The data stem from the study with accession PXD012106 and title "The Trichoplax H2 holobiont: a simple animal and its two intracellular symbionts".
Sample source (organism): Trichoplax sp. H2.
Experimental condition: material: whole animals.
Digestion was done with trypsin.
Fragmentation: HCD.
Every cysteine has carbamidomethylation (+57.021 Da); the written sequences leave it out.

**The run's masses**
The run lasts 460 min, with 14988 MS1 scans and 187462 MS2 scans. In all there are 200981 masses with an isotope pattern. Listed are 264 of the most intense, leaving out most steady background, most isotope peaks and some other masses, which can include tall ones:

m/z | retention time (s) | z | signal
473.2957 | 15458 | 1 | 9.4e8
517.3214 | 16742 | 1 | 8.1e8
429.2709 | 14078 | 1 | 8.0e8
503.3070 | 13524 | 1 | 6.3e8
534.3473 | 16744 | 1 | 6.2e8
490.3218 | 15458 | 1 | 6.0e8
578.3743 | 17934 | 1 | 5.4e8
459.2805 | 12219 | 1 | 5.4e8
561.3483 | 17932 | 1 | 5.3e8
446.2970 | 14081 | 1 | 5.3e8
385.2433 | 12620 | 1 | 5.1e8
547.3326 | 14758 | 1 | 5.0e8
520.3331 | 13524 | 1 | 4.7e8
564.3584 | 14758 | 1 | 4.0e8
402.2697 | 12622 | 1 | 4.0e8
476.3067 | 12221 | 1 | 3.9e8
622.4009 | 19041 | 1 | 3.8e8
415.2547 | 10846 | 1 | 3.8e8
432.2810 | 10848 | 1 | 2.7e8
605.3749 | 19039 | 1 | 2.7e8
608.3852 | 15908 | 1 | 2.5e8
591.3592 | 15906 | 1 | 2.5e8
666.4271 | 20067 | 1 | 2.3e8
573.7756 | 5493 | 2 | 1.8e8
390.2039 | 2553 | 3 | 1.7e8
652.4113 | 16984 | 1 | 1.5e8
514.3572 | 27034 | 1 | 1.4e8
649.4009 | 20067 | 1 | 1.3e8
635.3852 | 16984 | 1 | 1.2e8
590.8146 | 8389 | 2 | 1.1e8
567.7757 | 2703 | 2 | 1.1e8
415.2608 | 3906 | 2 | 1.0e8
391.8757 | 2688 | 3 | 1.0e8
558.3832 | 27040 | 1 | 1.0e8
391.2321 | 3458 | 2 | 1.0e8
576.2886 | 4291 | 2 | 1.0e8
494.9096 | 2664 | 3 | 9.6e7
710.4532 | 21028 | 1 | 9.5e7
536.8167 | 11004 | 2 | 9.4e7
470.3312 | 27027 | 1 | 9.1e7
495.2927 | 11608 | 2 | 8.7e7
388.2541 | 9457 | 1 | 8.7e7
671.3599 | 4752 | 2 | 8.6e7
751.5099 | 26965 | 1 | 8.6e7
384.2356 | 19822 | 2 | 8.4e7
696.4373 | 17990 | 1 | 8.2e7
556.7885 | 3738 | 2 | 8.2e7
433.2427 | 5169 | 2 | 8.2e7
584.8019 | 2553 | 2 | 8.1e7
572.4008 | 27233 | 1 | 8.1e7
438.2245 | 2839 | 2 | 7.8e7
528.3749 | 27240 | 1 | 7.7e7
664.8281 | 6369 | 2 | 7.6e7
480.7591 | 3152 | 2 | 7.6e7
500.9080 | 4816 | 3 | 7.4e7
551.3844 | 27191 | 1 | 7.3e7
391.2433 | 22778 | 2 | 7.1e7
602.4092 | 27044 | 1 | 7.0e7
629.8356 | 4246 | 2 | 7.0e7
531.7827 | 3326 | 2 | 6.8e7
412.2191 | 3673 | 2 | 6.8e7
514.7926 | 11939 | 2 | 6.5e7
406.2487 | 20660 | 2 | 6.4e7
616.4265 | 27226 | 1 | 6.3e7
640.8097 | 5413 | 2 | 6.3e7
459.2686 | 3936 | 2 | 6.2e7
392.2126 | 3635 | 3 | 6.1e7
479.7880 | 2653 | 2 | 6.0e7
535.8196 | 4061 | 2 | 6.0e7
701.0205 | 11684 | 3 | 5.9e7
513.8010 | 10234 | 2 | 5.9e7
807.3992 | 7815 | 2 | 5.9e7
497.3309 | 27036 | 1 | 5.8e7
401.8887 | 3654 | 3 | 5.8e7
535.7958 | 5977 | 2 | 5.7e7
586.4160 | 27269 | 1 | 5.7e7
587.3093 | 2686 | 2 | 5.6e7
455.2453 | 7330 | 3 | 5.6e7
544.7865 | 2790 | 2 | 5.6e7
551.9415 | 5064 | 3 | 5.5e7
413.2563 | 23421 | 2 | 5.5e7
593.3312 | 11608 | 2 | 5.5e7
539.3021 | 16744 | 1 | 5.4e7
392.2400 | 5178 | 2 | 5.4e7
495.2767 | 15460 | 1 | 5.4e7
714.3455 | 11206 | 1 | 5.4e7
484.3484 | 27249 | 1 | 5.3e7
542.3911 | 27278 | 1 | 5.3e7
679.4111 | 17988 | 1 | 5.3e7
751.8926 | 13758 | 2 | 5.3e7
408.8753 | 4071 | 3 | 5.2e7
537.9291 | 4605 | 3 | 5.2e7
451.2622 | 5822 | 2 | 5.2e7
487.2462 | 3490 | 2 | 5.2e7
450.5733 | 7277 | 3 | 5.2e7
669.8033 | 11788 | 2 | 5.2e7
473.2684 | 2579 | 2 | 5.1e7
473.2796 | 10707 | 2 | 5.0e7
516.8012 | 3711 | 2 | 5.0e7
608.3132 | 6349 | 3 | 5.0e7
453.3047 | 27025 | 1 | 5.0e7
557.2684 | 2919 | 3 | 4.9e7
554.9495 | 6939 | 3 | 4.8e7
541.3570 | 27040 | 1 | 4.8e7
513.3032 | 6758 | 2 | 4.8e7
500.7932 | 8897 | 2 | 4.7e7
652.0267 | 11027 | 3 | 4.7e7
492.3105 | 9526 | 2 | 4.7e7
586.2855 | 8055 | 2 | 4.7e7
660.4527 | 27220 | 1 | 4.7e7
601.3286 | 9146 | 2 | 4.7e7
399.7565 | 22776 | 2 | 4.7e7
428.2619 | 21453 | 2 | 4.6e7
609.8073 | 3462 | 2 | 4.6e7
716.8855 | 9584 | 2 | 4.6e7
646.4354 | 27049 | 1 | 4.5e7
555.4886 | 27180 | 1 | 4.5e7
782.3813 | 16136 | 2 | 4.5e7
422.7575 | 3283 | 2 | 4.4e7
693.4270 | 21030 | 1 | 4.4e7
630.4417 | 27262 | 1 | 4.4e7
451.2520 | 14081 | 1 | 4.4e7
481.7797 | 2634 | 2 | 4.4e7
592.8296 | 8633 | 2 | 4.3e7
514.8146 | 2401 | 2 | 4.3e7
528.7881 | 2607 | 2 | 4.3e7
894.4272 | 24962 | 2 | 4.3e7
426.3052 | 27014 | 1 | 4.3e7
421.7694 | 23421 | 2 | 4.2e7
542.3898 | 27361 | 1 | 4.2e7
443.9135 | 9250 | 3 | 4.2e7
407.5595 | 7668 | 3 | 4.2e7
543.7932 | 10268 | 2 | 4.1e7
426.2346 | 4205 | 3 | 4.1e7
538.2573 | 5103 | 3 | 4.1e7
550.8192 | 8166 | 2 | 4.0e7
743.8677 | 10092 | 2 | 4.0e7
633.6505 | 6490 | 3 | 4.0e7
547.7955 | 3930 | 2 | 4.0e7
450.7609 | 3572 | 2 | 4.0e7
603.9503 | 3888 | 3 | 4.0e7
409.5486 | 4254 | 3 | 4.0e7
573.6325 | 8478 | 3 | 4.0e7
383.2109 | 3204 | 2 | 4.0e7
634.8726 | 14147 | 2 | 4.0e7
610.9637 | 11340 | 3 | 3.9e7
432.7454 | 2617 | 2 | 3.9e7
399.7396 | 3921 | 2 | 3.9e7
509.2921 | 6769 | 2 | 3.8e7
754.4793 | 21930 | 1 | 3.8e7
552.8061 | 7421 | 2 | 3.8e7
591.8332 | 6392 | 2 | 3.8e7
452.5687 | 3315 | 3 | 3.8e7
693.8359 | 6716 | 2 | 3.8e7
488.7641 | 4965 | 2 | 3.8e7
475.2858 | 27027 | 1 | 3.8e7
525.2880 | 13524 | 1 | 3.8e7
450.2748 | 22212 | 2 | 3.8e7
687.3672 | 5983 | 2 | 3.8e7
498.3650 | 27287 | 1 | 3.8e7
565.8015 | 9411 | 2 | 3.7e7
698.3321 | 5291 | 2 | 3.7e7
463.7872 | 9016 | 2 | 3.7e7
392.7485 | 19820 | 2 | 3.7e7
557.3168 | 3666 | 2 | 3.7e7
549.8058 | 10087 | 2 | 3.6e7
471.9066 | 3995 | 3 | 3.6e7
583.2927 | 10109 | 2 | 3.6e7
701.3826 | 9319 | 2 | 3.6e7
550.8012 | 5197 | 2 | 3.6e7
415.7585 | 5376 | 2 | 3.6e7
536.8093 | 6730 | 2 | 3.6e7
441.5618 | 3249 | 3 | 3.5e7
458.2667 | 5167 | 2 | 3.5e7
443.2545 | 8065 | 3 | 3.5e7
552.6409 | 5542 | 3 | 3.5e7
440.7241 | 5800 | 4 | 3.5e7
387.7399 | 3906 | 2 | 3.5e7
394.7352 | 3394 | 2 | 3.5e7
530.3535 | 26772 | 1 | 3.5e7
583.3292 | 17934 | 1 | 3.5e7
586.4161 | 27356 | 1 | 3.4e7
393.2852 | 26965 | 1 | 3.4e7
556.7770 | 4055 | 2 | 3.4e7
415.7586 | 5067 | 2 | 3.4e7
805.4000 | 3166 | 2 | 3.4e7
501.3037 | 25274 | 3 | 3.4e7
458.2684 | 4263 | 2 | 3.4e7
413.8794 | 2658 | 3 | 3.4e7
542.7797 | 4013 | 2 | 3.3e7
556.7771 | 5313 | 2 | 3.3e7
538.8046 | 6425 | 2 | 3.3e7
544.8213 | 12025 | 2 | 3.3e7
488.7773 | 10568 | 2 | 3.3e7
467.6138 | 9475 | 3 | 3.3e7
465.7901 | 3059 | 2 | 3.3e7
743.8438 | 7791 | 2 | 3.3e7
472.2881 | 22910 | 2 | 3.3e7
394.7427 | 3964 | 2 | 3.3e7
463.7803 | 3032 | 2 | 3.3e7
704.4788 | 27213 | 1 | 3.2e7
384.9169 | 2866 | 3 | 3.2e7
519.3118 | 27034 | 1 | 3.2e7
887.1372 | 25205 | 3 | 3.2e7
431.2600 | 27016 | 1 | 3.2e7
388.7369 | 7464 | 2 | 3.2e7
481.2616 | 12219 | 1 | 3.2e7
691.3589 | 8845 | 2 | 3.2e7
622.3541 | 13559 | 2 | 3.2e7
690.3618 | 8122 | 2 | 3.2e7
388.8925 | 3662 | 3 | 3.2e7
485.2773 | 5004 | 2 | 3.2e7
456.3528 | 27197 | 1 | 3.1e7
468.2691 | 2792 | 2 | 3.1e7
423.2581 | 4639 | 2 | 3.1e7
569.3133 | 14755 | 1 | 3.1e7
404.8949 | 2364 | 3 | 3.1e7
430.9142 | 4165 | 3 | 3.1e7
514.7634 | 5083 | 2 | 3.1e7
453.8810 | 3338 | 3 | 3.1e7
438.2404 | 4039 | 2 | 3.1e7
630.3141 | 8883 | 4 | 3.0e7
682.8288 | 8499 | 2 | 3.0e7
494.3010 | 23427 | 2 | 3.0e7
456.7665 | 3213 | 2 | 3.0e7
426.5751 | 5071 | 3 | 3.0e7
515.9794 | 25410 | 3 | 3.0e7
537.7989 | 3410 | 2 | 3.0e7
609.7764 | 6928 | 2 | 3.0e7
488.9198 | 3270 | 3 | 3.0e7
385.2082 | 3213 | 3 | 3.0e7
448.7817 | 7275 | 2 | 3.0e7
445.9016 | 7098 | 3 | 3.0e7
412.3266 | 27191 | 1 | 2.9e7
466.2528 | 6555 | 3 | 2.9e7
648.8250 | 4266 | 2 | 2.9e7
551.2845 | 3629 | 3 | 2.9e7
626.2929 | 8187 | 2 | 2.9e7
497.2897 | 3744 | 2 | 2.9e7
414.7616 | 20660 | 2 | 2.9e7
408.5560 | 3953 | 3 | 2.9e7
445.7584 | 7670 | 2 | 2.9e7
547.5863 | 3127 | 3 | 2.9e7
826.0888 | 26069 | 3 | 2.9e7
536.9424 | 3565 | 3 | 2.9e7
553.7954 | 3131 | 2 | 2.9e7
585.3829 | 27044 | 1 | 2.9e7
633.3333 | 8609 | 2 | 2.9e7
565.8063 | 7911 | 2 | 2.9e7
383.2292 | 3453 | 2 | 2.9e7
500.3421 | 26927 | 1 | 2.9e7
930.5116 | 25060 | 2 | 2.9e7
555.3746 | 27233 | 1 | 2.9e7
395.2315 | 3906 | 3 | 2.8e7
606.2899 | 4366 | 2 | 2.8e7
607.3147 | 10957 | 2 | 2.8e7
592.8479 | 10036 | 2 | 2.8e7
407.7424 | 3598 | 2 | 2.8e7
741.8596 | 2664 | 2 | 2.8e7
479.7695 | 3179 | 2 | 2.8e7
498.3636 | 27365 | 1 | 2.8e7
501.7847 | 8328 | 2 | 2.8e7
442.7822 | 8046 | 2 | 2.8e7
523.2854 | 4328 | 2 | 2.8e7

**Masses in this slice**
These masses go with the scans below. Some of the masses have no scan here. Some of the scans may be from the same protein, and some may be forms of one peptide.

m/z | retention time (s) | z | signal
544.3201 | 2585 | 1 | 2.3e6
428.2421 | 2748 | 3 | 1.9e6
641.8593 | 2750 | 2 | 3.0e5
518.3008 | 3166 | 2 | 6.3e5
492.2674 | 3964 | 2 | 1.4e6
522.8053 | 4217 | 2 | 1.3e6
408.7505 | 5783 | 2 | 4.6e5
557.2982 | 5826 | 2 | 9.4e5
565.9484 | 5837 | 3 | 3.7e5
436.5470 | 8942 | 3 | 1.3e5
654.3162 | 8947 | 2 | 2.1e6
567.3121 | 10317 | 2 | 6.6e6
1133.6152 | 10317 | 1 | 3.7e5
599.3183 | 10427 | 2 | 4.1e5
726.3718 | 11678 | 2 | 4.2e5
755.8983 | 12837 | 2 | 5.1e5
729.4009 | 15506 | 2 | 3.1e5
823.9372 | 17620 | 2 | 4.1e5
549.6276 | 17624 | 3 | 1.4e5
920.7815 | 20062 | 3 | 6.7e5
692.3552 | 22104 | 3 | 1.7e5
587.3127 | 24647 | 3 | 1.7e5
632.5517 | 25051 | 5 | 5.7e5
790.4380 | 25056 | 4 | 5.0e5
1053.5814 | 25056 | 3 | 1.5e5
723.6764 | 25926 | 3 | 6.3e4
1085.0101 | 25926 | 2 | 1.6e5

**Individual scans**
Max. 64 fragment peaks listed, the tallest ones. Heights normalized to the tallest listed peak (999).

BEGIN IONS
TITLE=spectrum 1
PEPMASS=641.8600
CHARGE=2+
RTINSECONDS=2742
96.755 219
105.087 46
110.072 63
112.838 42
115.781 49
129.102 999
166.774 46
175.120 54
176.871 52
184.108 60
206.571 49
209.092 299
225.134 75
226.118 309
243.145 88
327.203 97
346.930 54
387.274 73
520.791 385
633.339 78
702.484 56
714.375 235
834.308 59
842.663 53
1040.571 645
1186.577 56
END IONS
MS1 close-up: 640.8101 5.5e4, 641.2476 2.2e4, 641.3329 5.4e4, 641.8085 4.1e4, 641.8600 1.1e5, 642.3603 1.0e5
Candidates, best first:
1) NKPTKPDDLVR, probability 90%
Peak assignments: y1+ at 175.120, y3+ at 387.274, y6+ at 714.375, y9+ at 1040.571, y9++ at 520.791, b2+ at 243.145, b2-H2O+ at 225.134, b2-NH3+ at 226.118, precursor-NH3++ at 633.339, internal KPT at 327.203

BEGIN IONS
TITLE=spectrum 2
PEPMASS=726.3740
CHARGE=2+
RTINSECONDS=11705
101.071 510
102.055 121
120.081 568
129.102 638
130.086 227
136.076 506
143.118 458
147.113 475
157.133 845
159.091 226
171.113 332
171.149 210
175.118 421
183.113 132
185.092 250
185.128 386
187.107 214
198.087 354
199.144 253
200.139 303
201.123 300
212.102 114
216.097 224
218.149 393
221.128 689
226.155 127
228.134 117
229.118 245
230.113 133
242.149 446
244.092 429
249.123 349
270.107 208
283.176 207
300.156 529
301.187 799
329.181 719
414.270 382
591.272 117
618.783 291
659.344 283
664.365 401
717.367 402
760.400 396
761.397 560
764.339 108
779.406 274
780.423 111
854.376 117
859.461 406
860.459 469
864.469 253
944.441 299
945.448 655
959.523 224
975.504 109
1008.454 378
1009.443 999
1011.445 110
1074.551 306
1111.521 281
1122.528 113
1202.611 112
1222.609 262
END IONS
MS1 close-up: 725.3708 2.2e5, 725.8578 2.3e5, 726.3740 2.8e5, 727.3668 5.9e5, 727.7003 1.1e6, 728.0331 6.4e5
Candidates, best first:
1) QTTEQSIGELFAK, probability 90%
Peak assignments: y1+ at 147.113, y2+ at 218.149, y6+ at 664.365, y8+ at 864.469, y11+ at 1222.609, b2+ at 230.113, y1-H2O+ at 129.102, y1-NH3+ at 130.086, y2-H2O+ at 200.139, y2-NH3+ at 201.123, y9-NH3+ at 975.504, b2-H2O+ at 212.102, a1+ at 101.071, precursor-H2O++ at 717.367, immonium E at 102.055, immonium F at 120.081

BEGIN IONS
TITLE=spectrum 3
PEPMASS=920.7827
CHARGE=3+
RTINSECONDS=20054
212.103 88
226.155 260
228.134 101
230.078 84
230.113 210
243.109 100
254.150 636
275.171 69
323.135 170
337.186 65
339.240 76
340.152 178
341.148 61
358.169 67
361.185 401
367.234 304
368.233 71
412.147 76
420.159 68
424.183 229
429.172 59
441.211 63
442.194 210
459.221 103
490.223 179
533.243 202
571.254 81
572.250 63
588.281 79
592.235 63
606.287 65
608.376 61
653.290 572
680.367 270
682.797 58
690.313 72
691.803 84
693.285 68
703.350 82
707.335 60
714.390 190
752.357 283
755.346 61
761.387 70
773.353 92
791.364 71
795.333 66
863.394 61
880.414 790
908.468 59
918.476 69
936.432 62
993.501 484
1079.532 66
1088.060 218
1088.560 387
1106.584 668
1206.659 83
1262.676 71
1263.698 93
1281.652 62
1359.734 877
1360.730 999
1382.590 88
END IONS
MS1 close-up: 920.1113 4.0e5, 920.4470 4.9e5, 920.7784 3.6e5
Candidates, best first: no reliable match

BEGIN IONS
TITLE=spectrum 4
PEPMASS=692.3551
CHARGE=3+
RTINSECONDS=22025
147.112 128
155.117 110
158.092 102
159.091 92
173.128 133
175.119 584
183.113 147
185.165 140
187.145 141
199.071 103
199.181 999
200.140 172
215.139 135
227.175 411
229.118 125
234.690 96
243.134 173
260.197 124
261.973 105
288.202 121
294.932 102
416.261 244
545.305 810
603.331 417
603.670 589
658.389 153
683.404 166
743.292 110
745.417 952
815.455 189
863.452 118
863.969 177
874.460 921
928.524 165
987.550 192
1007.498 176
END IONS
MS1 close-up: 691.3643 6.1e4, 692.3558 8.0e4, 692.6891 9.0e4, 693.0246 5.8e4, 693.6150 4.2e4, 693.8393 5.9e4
Candidates, best first:
1) LLSGDDLEGSTIESIEQLR, probability 99%
Peak assignments: y1+ at 175.119, y2+ at 288.202, y3+ at 416.261, y4+ at 545.305, y5+ at 658.389, y6+ at 745.417, y7+ at 874.460, y8+ at 987.550, b2+ at 227.175, y1-NH3+ at 158.092, a2+ at 199.181, internal TI-CO at 187.145, internal TI at 215.139, internal DL at 229.118, internal LE at 243.134

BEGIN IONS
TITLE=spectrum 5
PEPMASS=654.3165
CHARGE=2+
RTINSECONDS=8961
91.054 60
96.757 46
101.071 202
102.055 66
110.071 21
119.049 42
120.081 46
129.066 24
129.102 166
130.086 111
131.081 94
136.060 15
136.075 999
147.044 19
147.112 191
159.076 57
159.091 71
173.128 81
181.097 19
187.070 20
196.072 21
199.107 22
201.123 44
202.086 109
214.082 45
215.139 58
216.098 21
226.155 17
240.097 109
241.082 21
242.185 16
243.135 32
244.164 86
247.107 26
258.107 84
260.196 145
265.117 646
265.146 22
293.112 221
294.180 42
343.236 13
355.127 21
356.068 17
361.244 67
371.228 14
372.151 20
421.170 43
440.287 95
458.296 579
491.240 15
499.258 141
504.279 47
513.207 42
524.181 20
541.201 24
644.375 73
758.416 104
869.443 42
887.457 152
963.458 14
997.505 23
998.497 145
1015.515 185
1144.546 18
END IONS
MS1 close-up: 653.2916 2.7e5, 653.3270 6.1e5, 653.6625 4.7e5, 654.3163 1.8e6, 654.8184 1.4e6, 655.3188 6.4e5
Candidates, best first:
1) YEQENWPTLK, probability 99%
Peak assignments: y1+ at 147.112, y2+ at 260.196, y3+ at 361.244, y4+ at 458.296, y5+ at 644.375, y6+ at 758.416, y7+ at 887.457, y8+ at 1015.515, b2+ at 293.112, b3+ at 421.170, y1-H2O+ at 129.102, y1-NH3+ at 130.086, y2-H2O+ at 242.185, y3-H2O+ at 343.236, y4-H2O+ at 440.287, y7-H2O+ at 869.443, y8-H2O+ at 997.505, y8-NH3+ at 998.497, y8-H2O++ at 499.258, a2+ at 265.117, internal PT-H2O at 181.097, internal PT at 199.107, internal TL at 215.139, internal EQ-H2O at 240.097, internal EQ at 258.107, internal QEN at 372.151, immonium Q at 101.071, immonium E at 102.055, immonium Y at 136.075, immonium W at 159.091

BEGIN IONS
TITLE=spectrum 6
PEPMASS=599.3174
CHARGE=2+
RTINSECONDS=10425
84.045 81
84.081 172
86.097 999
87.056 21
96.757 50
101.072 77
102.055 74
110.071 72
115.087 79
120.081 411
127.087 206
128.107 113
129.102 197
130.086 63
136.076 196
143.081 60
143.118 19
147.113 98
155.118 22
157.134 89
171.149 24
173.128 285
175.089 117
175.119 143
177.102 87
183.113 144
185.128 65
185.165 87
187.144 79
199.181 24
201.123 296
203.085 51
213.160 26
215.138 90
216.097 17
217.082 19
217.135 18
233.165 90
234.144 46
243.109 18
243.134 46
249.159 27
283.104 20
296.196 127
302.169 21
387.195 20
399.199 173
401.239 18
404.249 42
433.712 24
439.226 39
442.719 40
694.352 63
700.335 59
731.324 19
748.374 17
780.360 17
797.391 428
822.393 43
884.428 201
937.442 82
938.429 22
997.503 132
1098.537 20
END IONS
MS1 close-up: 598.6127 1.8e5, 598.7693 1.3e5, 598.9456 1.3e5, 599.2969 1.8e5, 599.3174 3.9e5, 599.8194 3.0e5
Candidates, best first:
1) VTLSPFNTYR, probability 99%
Peak assignments: y1+ at 175.119, y3+ at 439.226, y5+ at 700.335, y6+ at 797.391, y6++ at 399.199, y7+ at 884.428, y7++ at 442.719, y8+ at 997.503, y9+ at 1098.537, b2+ at 201.123, b4+ at 401.239, y6-NH3+ at 780.360, y7-H2O++ at 433.712, b2-H2O+ at 183.113, b3-H2O+ at 296.196, a2+ at 173.128, internal TL-CO at 187.144, internal TL at 215.138, internal NT at 216.097, internal TLS at 302.169, immonium L/I at 86.097, immonium N at 87.056, immonium F at 120.081, immonium Y at 136.076

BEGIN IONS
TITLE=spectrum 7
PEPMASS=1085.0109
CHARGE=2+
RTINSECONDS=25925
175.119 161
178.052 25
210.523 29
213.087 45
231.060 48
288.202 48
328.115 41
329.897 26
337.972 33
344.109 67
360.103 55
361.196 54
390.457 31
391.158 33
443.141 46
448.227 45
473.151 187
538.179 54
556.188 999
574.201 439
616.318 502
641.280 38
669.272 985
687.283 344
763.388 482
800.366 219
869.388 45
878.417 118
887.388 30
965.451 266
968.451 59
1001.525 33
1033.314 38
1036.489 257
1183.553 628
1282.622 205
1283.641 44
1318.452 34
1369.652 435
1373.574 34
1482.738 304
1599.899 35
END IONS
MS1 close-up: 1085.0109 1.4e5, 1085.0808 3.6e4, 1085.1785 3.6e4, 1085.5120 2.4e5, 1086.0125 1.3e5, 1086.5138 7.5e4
Candidates, best first:
1) (ac)-ADDETILSVFASDFPASWR, probability 99%
Peak assignments: y1+ at 175.119, y2+ at 361.196, y3+ at 448.227, y5+ at 616.318, y6+ at 763.388, y7+ at 878.417, y8+ at 965.451, y9+ at 1036.489, y10+ at 1183.553, y11+ at 1282.622, y12+ at 1369.652, y13+ at 1482.738, b3+ at 344.109, b4+ at 473.151, b5+ at 574.201, b6+ at 687.283, b7+ at 800.366, b5-H2O+ at 556.188, b6-H2O+ at 669.272, b8-H2O+ at 869.388, b9-H2O+ at 968.451, internal DD at 231.060, internal DDE at 360.103

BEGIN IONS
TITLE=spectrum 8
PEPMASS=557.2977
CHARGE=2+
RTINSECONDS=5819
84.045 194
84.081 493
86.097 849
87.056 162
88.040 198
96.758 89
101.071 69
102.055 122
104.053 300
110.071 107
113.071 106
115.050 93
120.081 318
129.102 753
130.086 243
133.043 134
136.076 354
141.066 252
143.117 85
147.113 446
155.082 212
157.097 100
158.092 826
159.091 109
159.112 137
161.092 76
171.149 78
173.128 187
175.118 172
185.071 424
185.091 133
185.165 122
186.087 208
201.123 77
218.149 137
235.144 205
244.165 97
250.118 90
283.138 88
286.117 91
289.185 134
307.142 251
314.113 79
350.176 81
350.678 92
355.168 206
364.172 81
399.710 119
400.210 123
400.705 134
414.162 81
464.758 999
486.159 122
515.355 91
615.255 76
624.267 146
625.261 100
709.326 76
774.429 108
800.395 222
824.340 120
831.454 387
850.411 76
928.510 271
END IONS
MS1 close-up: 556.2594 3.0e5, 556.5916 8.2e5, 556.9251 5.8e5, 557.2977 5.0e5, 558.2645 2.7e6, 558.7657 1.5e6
Candidates, best first:
1) NAPGGSDLLAAK, probability 99%
Peak assignments: y1+ at 147.113, y2+ at 218.149, y3+ at 289.185, y5+ at 515.355, y8+ at 774.429, y9+ at 831.454, y10+ at 928.510, y10++ at 464.758, b2+ at 186.087, b3+ at 283.138, y1-H2O+ at 129.102, y1-NH3+ at 130.086, y2-NH3+ at 201.123, a1+ at 87.056, a2+ at 158.092, internal PGGSD at 414.162, immonium K-NH3 at 84.081, immonium L/I at 86.097, immonium D at 88.040

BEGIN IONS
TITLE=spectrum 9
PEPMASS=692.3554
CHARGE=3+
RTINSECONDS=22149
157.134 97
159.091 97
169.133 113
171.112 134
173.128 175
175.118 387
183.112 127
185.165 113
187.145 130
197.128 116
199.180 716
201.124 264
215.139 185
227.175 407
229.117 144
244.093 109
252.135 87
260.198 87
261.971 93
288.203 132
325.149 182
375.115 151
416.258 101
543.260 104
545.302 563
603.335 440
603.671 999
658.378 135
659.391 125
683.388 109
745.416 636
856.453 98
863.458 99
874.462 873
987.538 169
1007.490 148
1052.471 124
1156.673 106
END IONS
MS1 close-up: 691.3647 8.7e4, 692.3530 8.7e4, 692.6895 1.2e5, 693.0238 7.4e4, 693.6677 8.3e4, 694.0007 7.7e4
The same precursor as scan 4, but 2 min later. The peaks in common include that scan's y1+, y2+, y3+, y4+, y5+, y6+, y7+ and y8+.
Candidates, best first:
1) LLSGDDLEGSTIESIEQLR, probability 99%
Peak assignments: y1+ at 175.118, y2+ at 288.203, y3+ at 416.258, y4+ at 545.302, y5+ at 658.378, y6+ at 745.416, y7+ at 874.462, y8+ at 987.538, b2+ at 227.175, y7-H2O+ at 856.453, a2+ at 199.180, internal LS-CO at 173.128, internal LS-H2O at 183.112, internal TI-CO at 187.145, internal TI-H2O at 197.128, internal LS at 201.124, internal TI at 215.139, internal DL at 229.117, internal SGDD at 375.115

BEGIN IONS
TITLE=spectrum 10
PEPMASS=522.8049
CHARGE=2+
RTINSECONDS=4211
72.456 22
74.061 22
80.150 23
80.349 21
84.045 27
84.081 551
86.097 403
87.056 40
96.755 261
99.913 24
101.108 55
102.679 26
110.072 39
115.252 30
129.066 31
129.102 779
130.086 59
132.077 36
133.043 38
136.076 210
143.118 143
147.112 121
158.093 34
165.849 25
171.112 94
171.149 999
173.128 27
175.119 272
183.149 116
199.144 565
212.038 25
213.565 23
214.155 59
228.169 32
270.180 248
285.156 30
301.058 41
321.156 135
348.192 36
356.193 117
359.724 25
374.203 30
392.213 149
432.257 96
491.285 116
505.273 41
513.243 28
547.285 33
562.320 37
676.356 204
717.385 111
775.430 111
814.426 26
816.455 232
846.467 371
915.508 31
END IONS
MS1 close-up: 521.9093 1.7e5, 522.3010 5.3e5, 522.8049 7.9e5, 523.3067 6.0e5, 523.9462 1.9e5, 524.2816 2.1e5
Candidates, best first:
1) VVAVNAVGTSK, probability 99%
Peak assignments: y1+ at 147.112, y4+ at 392.213, y5+ at 491.285, y6+ at 562.320, y7+ at 676.356, y8+ at 775.430, y9+ at 846.467, b2+ at 199.144, b3+ at 270.180, y1-H2O+ at 129.102, y1-NH3+ at 130.086, y4-H2O+ at 374.203, a2+ at 171.149, internal VA-CO at 143.118, internal VA at 171.112, internal AVN at 285.156, internal AVNA at 356.193, immonium T at 74.061, immonium K-NH3 at 84.081, immonium N at 87.056, immonium K at 101.108
Looks chimeric with: KVVGIDSVAR, charge 2, m/z 522.32; its peaks: y1+ at 175.119, b2+ at 228.169, y4+ at 432.257, y5+ at 547.285, y7+ at 717.385, y8+ at 816.455

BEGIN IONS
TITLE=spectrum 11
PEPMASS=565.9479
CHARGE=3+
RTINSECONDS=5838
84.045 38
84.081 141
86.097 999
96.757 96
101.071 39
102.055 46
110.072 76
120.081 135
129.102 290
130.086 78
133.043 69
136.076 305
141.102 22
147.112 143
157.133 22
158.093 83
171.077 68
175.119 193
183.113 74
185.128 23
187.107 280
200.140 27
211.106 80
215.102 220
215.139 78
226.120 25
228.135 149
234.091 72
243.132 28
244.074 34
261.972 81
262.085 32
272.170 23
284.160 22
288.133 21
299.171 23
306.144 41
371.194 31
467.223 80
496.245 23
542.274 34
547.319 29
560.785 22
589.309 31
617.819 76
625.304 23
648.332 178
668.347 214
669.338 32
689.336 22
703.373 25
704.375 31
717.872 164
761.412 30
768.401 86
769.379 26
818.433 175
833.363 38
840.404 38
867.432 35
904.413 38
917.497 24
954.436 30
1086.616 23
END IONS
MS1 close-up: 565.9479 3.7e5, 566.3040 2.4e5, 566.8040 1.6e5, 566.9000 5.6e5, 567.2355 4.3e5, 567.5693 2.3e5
Candidates, best first:
1) CTVTGGPRPVMTYTR, probability 99%
Peak assignments: y1+ at 175.119, y7+ at 867.432, y10++ at 589.309, y11++ at 617.819, y12++ at 668.347, y13++ at 717.872, y14++ at 768.401, b2+ at 262.085, y1-NH3+ at 158.093, b2-H2O+ at 244.074, a1+ at 133.043, a2+ at 234.091, immonium Y at 136.076
Looks chimeric with: DVVGIAQTGSGK, charge 2, m/z 566.30; its peaks: y1+ at 147.112, b2+ at 215.102, b4+ at 371.194, y7+ at 648.332, y8+ at 761.412, y9+ at 818.433, y10+ at 917.497

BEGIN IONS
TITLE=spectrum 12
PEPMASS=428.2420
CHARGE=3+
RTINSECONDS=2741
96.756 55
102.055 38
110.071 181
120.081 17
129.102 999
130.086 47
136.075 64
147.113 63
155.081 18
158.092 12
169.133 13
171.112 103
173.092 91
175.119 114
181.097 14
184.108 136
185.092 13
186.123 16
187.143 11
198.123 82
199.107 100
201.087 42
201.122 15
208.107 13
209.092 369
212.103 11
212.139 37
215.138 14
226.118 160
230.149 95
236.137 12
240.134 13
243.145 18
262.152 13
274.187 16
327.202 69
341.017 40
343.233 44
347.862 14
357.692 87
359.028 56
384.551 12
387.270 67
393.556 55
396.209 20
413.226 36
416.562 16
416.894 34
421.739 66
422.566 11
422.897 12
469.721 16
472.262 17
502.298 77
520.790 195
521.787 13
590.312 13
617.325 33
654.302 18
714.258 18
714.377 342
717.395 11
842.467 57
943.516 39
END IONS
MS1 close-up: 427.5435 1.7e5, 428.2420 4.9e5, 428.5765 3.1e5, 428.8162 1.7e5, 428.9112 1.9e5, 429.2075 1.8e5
The same neutral mass as scan 1, in a different charge state and at about the same time. Recurring here: scan 1's b2+, y1+, y3+, y6+ and y9++.
Candidates, best first:
1) NKPTKPDDLVR, probability 99%
Peak assignments: y1+ at 175.119, y2+ at 274.187, y3+ at 387.270, y4+ at 502.298, y5+ at 617.325, y6+ at 714.377, y6++ at 357.692, y7+ at 842.467, y7++ at 421.739, y8+ at 943.516, y8++ at 472.262, y9++ at 520.790, b2+ at 243.145, y1-NH3+ at 158.092, y7-NH3++ at 413.226, b2-NH3+ at 226.118, precursor-NH3+++ at 422.566, internal KPT at 327.202, precursor-NH3+++ isotope at 422.897

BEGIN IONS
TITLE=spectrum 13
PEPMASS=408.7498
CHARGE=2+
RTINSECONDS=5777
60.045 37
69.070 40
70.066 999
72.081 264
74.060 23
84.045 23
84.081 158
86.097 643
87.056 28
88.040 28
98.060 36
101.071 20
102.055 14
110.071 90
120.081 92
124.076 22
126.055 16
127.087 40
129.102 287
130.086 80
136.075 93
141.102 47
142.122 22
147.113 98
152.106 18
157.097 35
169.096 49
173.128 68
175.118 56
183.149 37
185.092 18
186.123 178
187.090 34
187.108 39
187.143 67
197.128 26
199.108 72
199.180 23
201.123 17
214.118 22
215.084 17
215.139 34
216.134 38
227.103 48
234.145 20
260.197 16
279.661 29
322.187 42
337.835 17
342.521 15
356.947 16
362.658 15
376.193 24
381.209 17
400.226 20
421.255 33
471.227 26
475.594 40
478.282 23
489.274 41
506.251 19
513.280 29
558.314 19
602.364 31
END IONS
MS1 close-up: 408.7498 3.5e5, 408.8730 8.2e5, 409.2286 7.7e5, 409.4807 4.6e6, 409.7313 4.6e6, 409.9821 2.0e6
Candidates, best first:
1) LTILNSR, probability 45%
Peak assignments: y1+ at 175.118, y3+ at 376.193, y4+ at 489.274, y5+ at 602.364, b2+ at 215.139, b2-H2O+ at 197.128, a2+ at 187.143, immonium S at 60.045, immonium T at 74.060, immonium L/I at 86.097, immonium N at 87.056

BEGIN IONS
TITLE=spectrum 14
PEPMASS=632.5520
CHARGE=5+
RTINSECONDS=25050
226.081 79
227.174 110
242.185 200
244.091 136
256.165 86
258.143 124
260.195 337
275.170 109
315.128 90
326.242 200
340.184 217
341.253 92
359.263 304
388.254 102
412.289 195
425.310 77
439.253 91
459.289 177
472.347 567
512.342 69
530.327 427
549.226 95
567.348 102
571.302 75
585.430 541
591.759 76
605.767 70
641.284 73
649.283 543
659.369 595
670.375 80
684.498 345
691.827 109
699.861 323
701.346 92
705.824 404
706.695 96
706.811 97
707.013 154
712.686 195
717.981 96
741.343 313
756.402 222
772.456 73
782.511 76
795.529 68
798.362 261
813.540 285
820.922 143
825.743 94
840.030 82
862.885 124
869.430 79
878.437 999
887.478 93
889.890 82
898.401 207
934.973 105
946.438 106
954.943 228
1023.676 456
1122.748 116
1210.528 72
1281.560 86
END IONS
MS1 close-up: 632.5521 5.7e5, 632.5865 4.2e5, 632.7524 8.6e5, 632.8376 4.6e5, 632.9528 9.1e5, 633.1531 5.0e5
Candidates, best first:
1) TVGGKEETHQDDLANEAIKVPLEVLLVIK, probability 99%
Peak assignments: y2+ at 260.195, y3+ at 359.263, y4+ at 472.347, y5+ at 585.430, y6+ at 684.498, y7+ at 813.540, y9+ at 1023.676, y9++ at 512.342, y10+ at 1122.748, y13++ at 717.981, y14++ at 782.511, b3+ at 258.143, b7+ at 701.346, b12++ at 649.283, b13++ at 705.824, b14++ at 741.343, b15++ at 798.362, b16++ at 862.885, b17++ at 898.401, b18++ at 954.943, b20+++ at 712.686, b23+++ at 825.743, y2-H2O+ at 242.185, y3-H2O+ at 341.253, y7-H2O+ at 795.529, b17-NH3++ at 889.890, b18-NH3++ at 946.438, internal LL at 227.174, internal QD at 244.091, internal ANE at 315.128, internal VLL at 326.242, internal PLE at 340.184, internal AIKV at 412.289, internal VLLV at 425.310, internal VPLE at 439.253

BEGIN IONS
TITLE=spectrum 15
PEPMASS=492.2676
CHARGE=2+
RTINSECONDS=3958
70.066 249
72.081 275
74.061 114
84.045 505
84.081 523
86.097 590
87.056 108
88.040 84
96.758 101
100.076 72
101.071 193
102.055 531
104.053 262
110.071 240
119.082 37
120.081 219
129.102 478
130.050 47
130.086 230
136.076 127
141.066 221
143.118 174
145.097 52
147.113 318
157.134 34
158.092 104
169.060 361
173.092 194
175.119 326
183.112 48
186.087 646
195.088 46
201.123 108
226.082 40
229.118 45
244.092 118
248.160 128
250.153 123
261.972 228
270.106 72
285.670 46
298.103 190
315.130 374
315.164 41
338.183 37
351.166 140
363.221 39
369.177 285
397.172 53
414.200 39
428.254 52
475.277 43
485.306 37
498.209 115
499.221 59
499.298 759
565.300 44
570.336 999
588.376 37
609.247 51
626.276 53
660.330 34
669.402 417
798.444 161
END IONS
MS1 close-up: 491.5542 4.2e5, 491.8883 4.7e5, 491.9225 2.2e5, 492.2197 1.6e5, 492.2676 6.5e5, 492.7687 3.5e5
Candidates, best first:
1) ANEVAPNIR, probability 99%
Peak assignments: y1+ at 175.119, y4+ at 499.298, y4++ at 250.153, y5+ at 570.336, y5++ at 285.670, y6+ at 669.402, y7+ at 798.444, b2+ at 186.087, b3+ at 315.130, b4+ at 414.200, b2-NH3+ at 169.060, b3-NH3+ at 298.103, b4-NH3+ at 397.172, a2+ at 158.092, internal EV-CO at 201.123, internal NE-H2O at 226.082, internal EV at 229.118, internal NE at 244.092, immonium P at 70.066, immonium V at 72.081, immonium E-H2O at 84.045, immonium L/I at 86.097, immonium N at 87.056, immonium E at 102.055

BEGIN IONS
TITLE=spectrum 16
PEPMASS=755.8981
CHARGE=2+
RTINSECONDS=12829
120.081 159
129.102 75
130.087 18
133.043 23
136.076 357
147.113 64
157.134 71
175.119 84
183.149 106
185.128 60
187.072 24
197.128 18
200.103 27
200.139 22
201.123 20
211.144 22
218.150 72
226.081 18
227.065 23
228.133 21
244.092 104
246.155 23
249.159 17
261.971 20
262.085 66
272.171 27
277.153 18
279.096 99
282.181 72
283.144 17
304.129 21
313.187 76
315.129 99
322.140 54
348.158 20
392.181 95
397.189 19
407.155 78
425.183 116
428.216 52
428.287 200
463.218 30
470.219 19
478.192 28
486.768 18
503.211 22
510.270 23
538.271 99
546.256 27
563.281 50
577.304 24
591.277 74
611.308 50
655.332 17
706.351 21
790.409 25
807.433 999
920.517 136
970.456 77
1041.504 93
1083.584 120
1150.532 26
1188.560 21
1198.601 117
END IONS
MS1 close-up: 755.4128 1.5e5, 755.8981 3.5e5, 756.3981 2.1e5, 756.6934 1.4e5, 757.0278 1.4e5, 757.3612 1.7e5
Candidates, best first:
1) IAQDYIPVSTTFR, probability 99%
Peak assignments: y1+ at 175.119, y5+ at 611.308, y7+ at 807.433, y8+ at 920.517, y9+ at 1083.584, y10+ at 1198.601, b2+ at 185.128, b3+ at 313.187, b4+ at 428.216, b5+ at 591.277, y7-NH3+ at 790.409, y11-NH3++ at 655.332, a2+ at 157.134, a5+ at 563.281, internal IP-CO at 183.149, internal PV at 197.128, internal AQ at 200.103, internal IP at 211.144, internal QD at 244.092, internal YI-CO at 249.159, internal YI at 277.153, internal DY at 279.096, internal AQD at 315.129, internal DYI at 392.181, internal QDY at 407.155, internal AQDY at 478.192, immonium F at 120.081, immonium Y at 136.076

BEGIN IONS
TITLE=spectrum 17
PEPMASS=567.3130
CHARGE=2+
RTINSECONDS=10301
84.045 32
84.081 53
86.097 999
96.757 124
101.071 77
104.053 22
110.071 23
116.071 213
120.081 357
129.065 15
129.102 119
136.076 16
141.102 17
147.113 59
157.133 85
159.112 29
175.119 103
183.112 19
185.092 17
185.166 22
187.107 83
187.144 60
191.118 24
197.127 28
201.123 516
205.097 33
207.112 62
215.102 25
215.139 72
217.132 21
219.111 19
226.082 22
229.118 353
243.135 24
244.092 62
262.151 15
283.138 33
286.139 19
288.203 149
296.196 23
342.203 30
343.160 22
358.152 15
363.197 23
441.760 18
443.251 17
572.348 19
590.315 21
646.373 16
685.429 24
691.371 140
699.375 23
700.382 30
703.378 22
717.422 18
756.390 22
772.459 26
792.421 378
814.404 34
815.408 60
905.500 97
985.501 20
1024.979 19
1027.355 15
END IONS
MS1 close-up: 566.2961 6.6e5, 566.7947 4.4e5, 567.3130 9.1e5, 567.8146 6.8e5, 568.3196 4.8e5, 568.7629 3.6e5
Candidates, best first:
1) DLITTNLTSR, probability 99%
Peak assignments: y1+ at 175.119, y2+ at 262.151, y3+ at 363.197, y5+ at 590.315, y6+ at 691.371, y7+ at 792.421, y8+ at 905.500, b2+ at 229.118, b3+ at 342.203, b4+ at 443.251, a2+ at 201.123, internal IT-CO at 187.144, internal IT-H2O at 197.127, internal IT at 215.139, immonium L/I at 86.097

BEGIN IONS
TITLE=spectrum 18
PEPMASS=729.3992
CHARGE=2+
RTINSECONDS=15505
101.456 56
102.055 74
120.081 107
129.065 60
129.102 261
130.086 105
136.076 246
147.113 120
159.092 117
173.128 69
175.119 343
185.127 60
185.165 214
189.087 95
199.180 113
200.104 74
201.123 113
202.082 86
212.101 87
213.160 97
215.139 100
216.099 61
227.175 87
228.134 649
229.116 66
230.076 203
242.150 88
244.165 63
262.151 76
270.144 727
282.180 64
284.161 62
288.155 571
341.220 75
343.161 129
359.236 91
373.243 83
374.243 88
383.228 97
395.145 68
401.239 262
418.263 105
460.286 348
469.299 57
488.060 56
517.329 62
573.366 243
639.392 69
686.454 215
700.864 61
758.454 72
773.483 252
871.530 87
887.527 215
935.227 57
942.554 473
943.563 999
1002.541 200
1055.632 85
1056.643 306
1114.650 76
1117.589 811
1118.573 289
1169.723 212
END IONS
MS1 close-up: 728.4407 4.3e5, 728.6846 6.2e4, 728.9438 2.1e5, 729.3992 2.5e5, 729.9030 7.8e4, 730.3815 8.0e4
Candidates, best first:
1) GGIIDDNSLITAIR, probability 99%
Peak assignments: y1+ at 175.119, y3+ at 359.236, y4+ at 460.286, y5+ at 573.366, y6+ at 686.454, y7+ at 773.483, y8+ at 887.527, y9+ at 1002.541, y10+ at 1117.589, b3+ at 228.134, b4+ at 341.220

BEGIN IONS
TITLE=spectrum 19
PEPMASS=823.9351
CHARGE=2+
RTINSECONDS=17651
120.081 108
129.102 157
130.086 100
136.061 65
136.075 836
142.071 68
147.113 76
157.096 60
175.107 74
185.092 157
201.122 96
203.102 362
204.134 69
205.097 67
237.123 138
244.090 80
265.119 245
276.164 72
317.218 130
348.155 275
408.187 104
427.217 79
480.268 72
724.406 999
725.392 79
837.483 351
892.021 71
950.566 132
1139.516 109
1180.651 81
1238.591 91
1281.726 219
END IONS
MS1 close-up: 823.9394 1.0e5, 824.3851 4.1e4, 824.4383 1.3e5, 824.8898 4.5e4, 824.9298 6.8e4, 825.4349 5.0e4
Candidates, best first:
1) TTYTTEIIPFYLGK, probability 99%
Peak assignments: y1+ at 147.113, y2+ at 204.134, y3+ at 317.218, y6+ at 724.406, y7+ at 837.483, y8+ at 950.566, y10+ at 1180.651, y11+ at 1281.726, b2+ at 203.102, y1-H2O+ at 129.102, y1-NH3+ at 130.086, b2-H2O+ at 185.092, b3-H2O+ at 348.155, a2+ at 175.107, internal TY-CO at 237.123, internal TY at 265.119, immonium F at 120.081, immonium Y at 136.075

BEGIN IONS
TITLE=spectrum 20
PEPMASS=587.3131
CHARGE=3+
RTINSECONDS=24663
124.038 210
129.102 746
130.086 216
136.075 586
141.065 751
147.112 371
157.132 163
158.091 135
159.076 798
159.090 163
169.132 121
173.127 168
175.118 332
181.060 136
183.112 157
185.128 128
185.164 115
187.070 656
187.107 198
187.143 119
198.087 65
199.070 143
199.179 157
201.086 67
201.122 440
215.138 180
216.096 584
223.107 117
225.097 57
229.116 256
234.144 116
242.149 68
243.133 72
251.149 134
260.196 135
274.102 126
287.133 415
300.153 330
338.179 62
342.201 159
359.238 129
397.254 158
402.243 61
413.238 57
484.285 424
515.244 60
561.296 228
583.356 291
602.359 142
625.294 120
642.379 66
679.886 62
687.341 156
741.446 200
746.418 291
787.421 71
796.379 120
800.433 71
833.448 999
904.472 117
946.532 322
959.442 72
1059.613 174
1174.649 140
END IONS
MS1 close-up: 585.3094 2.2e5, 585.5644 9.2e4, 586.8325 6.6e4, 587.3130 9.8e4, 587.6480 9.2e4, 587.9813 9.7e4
Candidates, best first:
1) GESQALDLLSYVSHLK, probability 99%
Peak assignments: y1+ at 147.112, y2+ at 260.196, y3+ at 397.254, y4+ at 484.285, y5+ at 583.356, y6+ at 746.418, y7+ at 833.448, y8+ at 946.532, y9+ at 1059.613, y10+ at 1174.649, y12++ at 679.886, b2+ at 187.070, b3+ at 274.102, y1-H2O+ at 129.102, y1-NH3+ at 130.086, b8-H2O+ at 796.379, a2+ at 159.076, internal AL-CO at 157.132, internal LS-CO at 173.127, internal LS-H2O at 183.112, internal AL at 185.128, internal VS at 187.107, internal SQ-H2O at 198.087, internal LS at 201.122, internal SQ at 216.096, internal SH at 225.097, internal LD at 229.116, internal HL at 251.149, internal SQA at 287.133, internal ALD at 300.153, internal SHL at 338.179, internal LDL at 342.201, internal ALDL at 413.238, immonium Y at 136.075

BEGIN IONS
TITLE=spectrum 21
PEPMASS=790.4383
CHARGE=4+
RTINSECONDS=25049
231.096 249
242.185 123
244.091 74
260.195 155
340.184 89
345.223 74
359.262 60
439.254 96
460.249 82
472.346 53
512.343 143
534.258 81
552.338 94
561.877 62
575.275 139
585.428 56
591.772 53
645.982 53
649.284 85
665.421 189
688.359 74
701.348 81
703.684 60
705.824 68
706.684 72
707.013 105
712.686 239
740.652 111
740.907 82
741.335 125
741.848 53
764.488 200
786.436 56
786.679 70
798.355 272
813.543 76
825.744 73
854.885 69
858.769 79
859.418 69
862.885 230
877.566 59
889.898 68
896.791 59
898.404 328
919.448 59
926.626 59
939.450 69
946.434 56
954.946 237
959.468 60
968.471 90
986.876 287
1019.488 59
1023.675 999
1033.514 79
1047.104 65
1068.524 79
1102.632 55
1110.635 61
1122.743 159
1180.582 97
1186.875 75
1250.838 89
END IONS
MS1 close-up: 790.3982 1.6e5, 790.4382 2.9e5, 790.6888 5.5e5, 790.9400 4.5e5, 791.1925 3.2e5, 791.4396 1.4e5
The same neutral mass as scan 14, in a different charge state and at about the same time. The peaks in common include that scan's y2+, y3+, y4+, y5+, y7+, y9+, y9++ and y10+.
Candidates, best first:
1) TVGGKEETHQDDLANEAIKVPLEVLLVIK, probability 99%
Peak assignments: y2+ at 260.195, y3+ at 359.262, y4+ at 472.346, y5+ at 585.428, y7+ at 813.543, y8+ at 926.626, y9+ at 1023.675, y9++ at 512.343, y10+ at 1122.743, y10++ at 561.877, y11+ at 1250.838, y20++ at 1110.635, y27+++ at 986.876, b7+ at 701.348, b9+ at 939.450, b10++ at 534.258, b11++ at 591.772, b12++ at 649.284, b13++ at 705.824, b14++ at 741.335, b15++ at 798.355, b16++ at 862.885, b17++ at 898.404, b18++ at 954.946, b20++ at 1068.524, b20+++ at 712.686, b23+++ at 825.744, b24+++ at 858.769, y2-H2O+ at 242.185, b17-NH3++ at 889.898, b18-NH3++ at 946.434, internal ET at 231.096, internal QD at 244.091, internal PLE at 340.184, internal VPLE at 439.254, internal PLEVL at 552.338, internal PLEVLL at 665.421

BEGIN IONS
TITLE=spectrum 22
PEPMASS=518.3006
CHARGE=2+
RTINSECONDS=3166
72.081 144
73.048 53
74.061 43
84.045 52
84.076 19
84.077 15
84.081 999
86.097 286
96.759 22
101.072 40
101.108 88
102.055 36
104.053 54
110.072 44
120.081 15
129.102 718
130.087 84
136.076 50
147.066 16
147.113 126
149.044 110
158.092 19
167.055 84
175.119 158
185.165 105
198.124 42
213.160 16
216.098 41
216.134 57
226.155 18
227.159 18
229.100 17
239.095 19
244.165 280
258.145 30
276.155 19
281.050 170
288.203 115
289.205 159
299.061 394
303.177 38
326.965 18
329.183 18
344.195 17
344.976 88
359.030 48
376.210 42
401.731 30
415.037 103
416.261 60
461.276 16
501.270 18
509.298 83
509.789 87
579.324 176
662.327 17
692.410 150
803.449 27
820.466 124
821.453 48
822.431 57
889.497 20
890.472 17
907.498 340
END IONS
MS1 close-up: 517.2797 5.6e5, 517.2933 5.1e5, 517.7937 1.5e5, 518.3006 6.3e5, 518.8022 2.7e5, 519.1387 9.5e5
Candidates, best first:
1) KSQLYLQR, probability 99%
Peak assignments: y1+ at 175.119, y2+ at 303.177, y3+ at 416.261, y4+ at 579.324, y5+ at 692.410, y6+ at 820.466, y7+ at 907.498, b2+ at 216.134, b3+ at 344.195, y1-NH3+ at 158.092, y7-NH3+ at 890.472, b2-H2O+ at 198.124, a1+ at 101.108, precursor-H2O++ at 509.298, precursor-NH3++ at 509.789, internal SQL at 329.183, immonium Q-NH3 at 84.045, immonium K-NH3 at 84.081, immonium L/I at 86.097, immonium Q at 101.072, immonium Y at 136.076

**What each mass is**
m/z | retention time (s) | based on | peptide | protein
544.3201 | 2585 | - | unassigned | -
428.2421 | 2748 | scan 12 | NKPTKPDDLVR | Signal recognition particle subunit SRP68 (B3RMW7)
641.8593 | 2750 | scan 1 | NKPTKPDDLVR | Signal recognition particle subunit SRP68 (B3RMW7)
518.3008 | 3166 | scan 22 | KSQLYLQR | Signal recognition particle subunit SRP68 (B3RMW7)
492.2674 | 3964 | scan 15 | ANEVAPNIR | Signal recognition particle subunit SRP68 (B3RMW7)
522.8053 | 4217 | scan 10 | VVAVNAVGTSK | Uncharacterized protein (B3SCK9)
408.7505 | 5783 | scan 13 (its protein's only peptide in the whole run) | LTILNSR (only a guess) | Uncharacterized protein (B3RL28), if the peptide is right (rests on one peptide)
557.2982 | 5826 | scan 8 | NAPGGSDLLAAK | Signal recognition particle subunit SRP68 (B3RMW7)
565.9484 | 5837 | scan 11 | CTVTGGPRPVMTYTR | Uncharacterized protein (B3SCK9)
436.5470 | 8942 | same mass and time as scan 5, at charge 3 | YEQENWPTLK | glutathione transferase (B3S7I0)
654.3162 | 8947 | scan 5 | YEQENWPTLK | glutathione transferase (B3S7I0)
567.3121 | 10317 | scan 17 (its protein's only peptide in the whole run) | DLITTNLTSR | Tetraspanin (B3RLW6) (rests on one peptide)
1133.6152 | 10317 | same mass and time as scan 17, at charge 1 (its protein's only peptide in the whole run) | DLITTNLTSR | Tetraspanin (B3RLW6) (rests on one peptide)
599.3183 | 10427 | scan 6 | VTLSPFNTYR | Uncharacterized protein (B3SCK9)
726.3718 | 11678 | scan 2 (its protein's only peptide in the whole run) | QTTEQSIGELFAK | RRM domain-containing protein (B3S2W8) (rests on one peptide)
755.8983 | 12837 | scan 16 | IAQDYIPVSTTFR | Uncharacterized protein (B3SCK9)
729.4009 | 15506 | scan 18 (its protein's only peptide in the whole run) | GGIIDDNSLITAIR | D-isomer specific 2-hydroxyacid dehydrogenase NAD-binding domain-containing protein (B3RQ32) (rests on one peptide)
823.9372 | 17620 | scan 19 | TTYTTEIIPFYLGK | glutathione transferase (B3S7I0)
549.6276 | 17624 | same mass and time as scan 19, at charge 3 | TTYTTEIIPFYLGK | glutathione transferase (B3S7I0)
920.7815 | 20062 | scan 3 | unassigned | -
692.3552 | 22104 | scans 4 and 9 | LLSGDDLEGSTIESIEQLR | Signal recognition particle subunit SRP68 (B3RMW7)
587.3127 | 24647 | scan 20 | GESQALDLLSYVSHLK | Signal recognition particle subunit SRP68 (B3RMW7)
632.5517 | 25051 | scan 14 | TVGGKEETHQDDLANEAIKVPLEVLLVIK | Signal recognition particle subunit SRP68 (B3RMW7)
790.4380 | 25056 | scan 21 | TVGGKEETHQDDLANEAIKVPLEVLLVIK | Signal recognition particle subunit SRP68 (B3RMW7)
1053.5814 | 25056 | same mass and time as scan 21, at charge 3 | TVGGKEETHQDDLANEAIKVPLEVLLVIK | Signal recognition particle subunit SRP68 (B3RMW7)
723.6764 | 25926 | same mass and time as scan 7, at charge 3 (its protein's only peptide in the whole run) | (ac)-ADDETILSVFASDFPASWR | Conserved oligomeric Golgi complex subunit 8 (B3RTW5) (rests on one peptide)
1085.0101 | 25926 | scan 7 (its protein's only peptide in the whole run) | (ac)-ADDETILSVFASDFPASWR | Conserved oligomeric Golgi complex subunit 8 (B3RTW5) (rests on one peptide)

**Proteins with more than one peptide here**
- Scans 1, 4, 8, 9, 12, 14, 15, 20, 21 and 22: 7 peptides of Signal recognition particle subunit SRP68 (TRIADDRAFT_52953, B3RMW7, Trichoplax adhaerens). These scans cover residues 2-30, 176-184, 205-216, 309-324, 356-366, 426-433 and 452-470 of its 634 residues.
- Scans 5 and 19: 2 peptides of glutathione transferase (TRIADDRAFT_38221, B3S7I0, Trichoplax adhaerens). These scans cover residues 34-43 and 89-102 of its 176 residues.
- Scans 6, 10, 11 and 16: 4 peptides of Uncharacterized protein (TRIADDRAFT_4136, B3SCK9, Trichoplax adhaerens). These scans cover residues 98-112, 315-327, 329-338 and 341-351 of its 355 residues.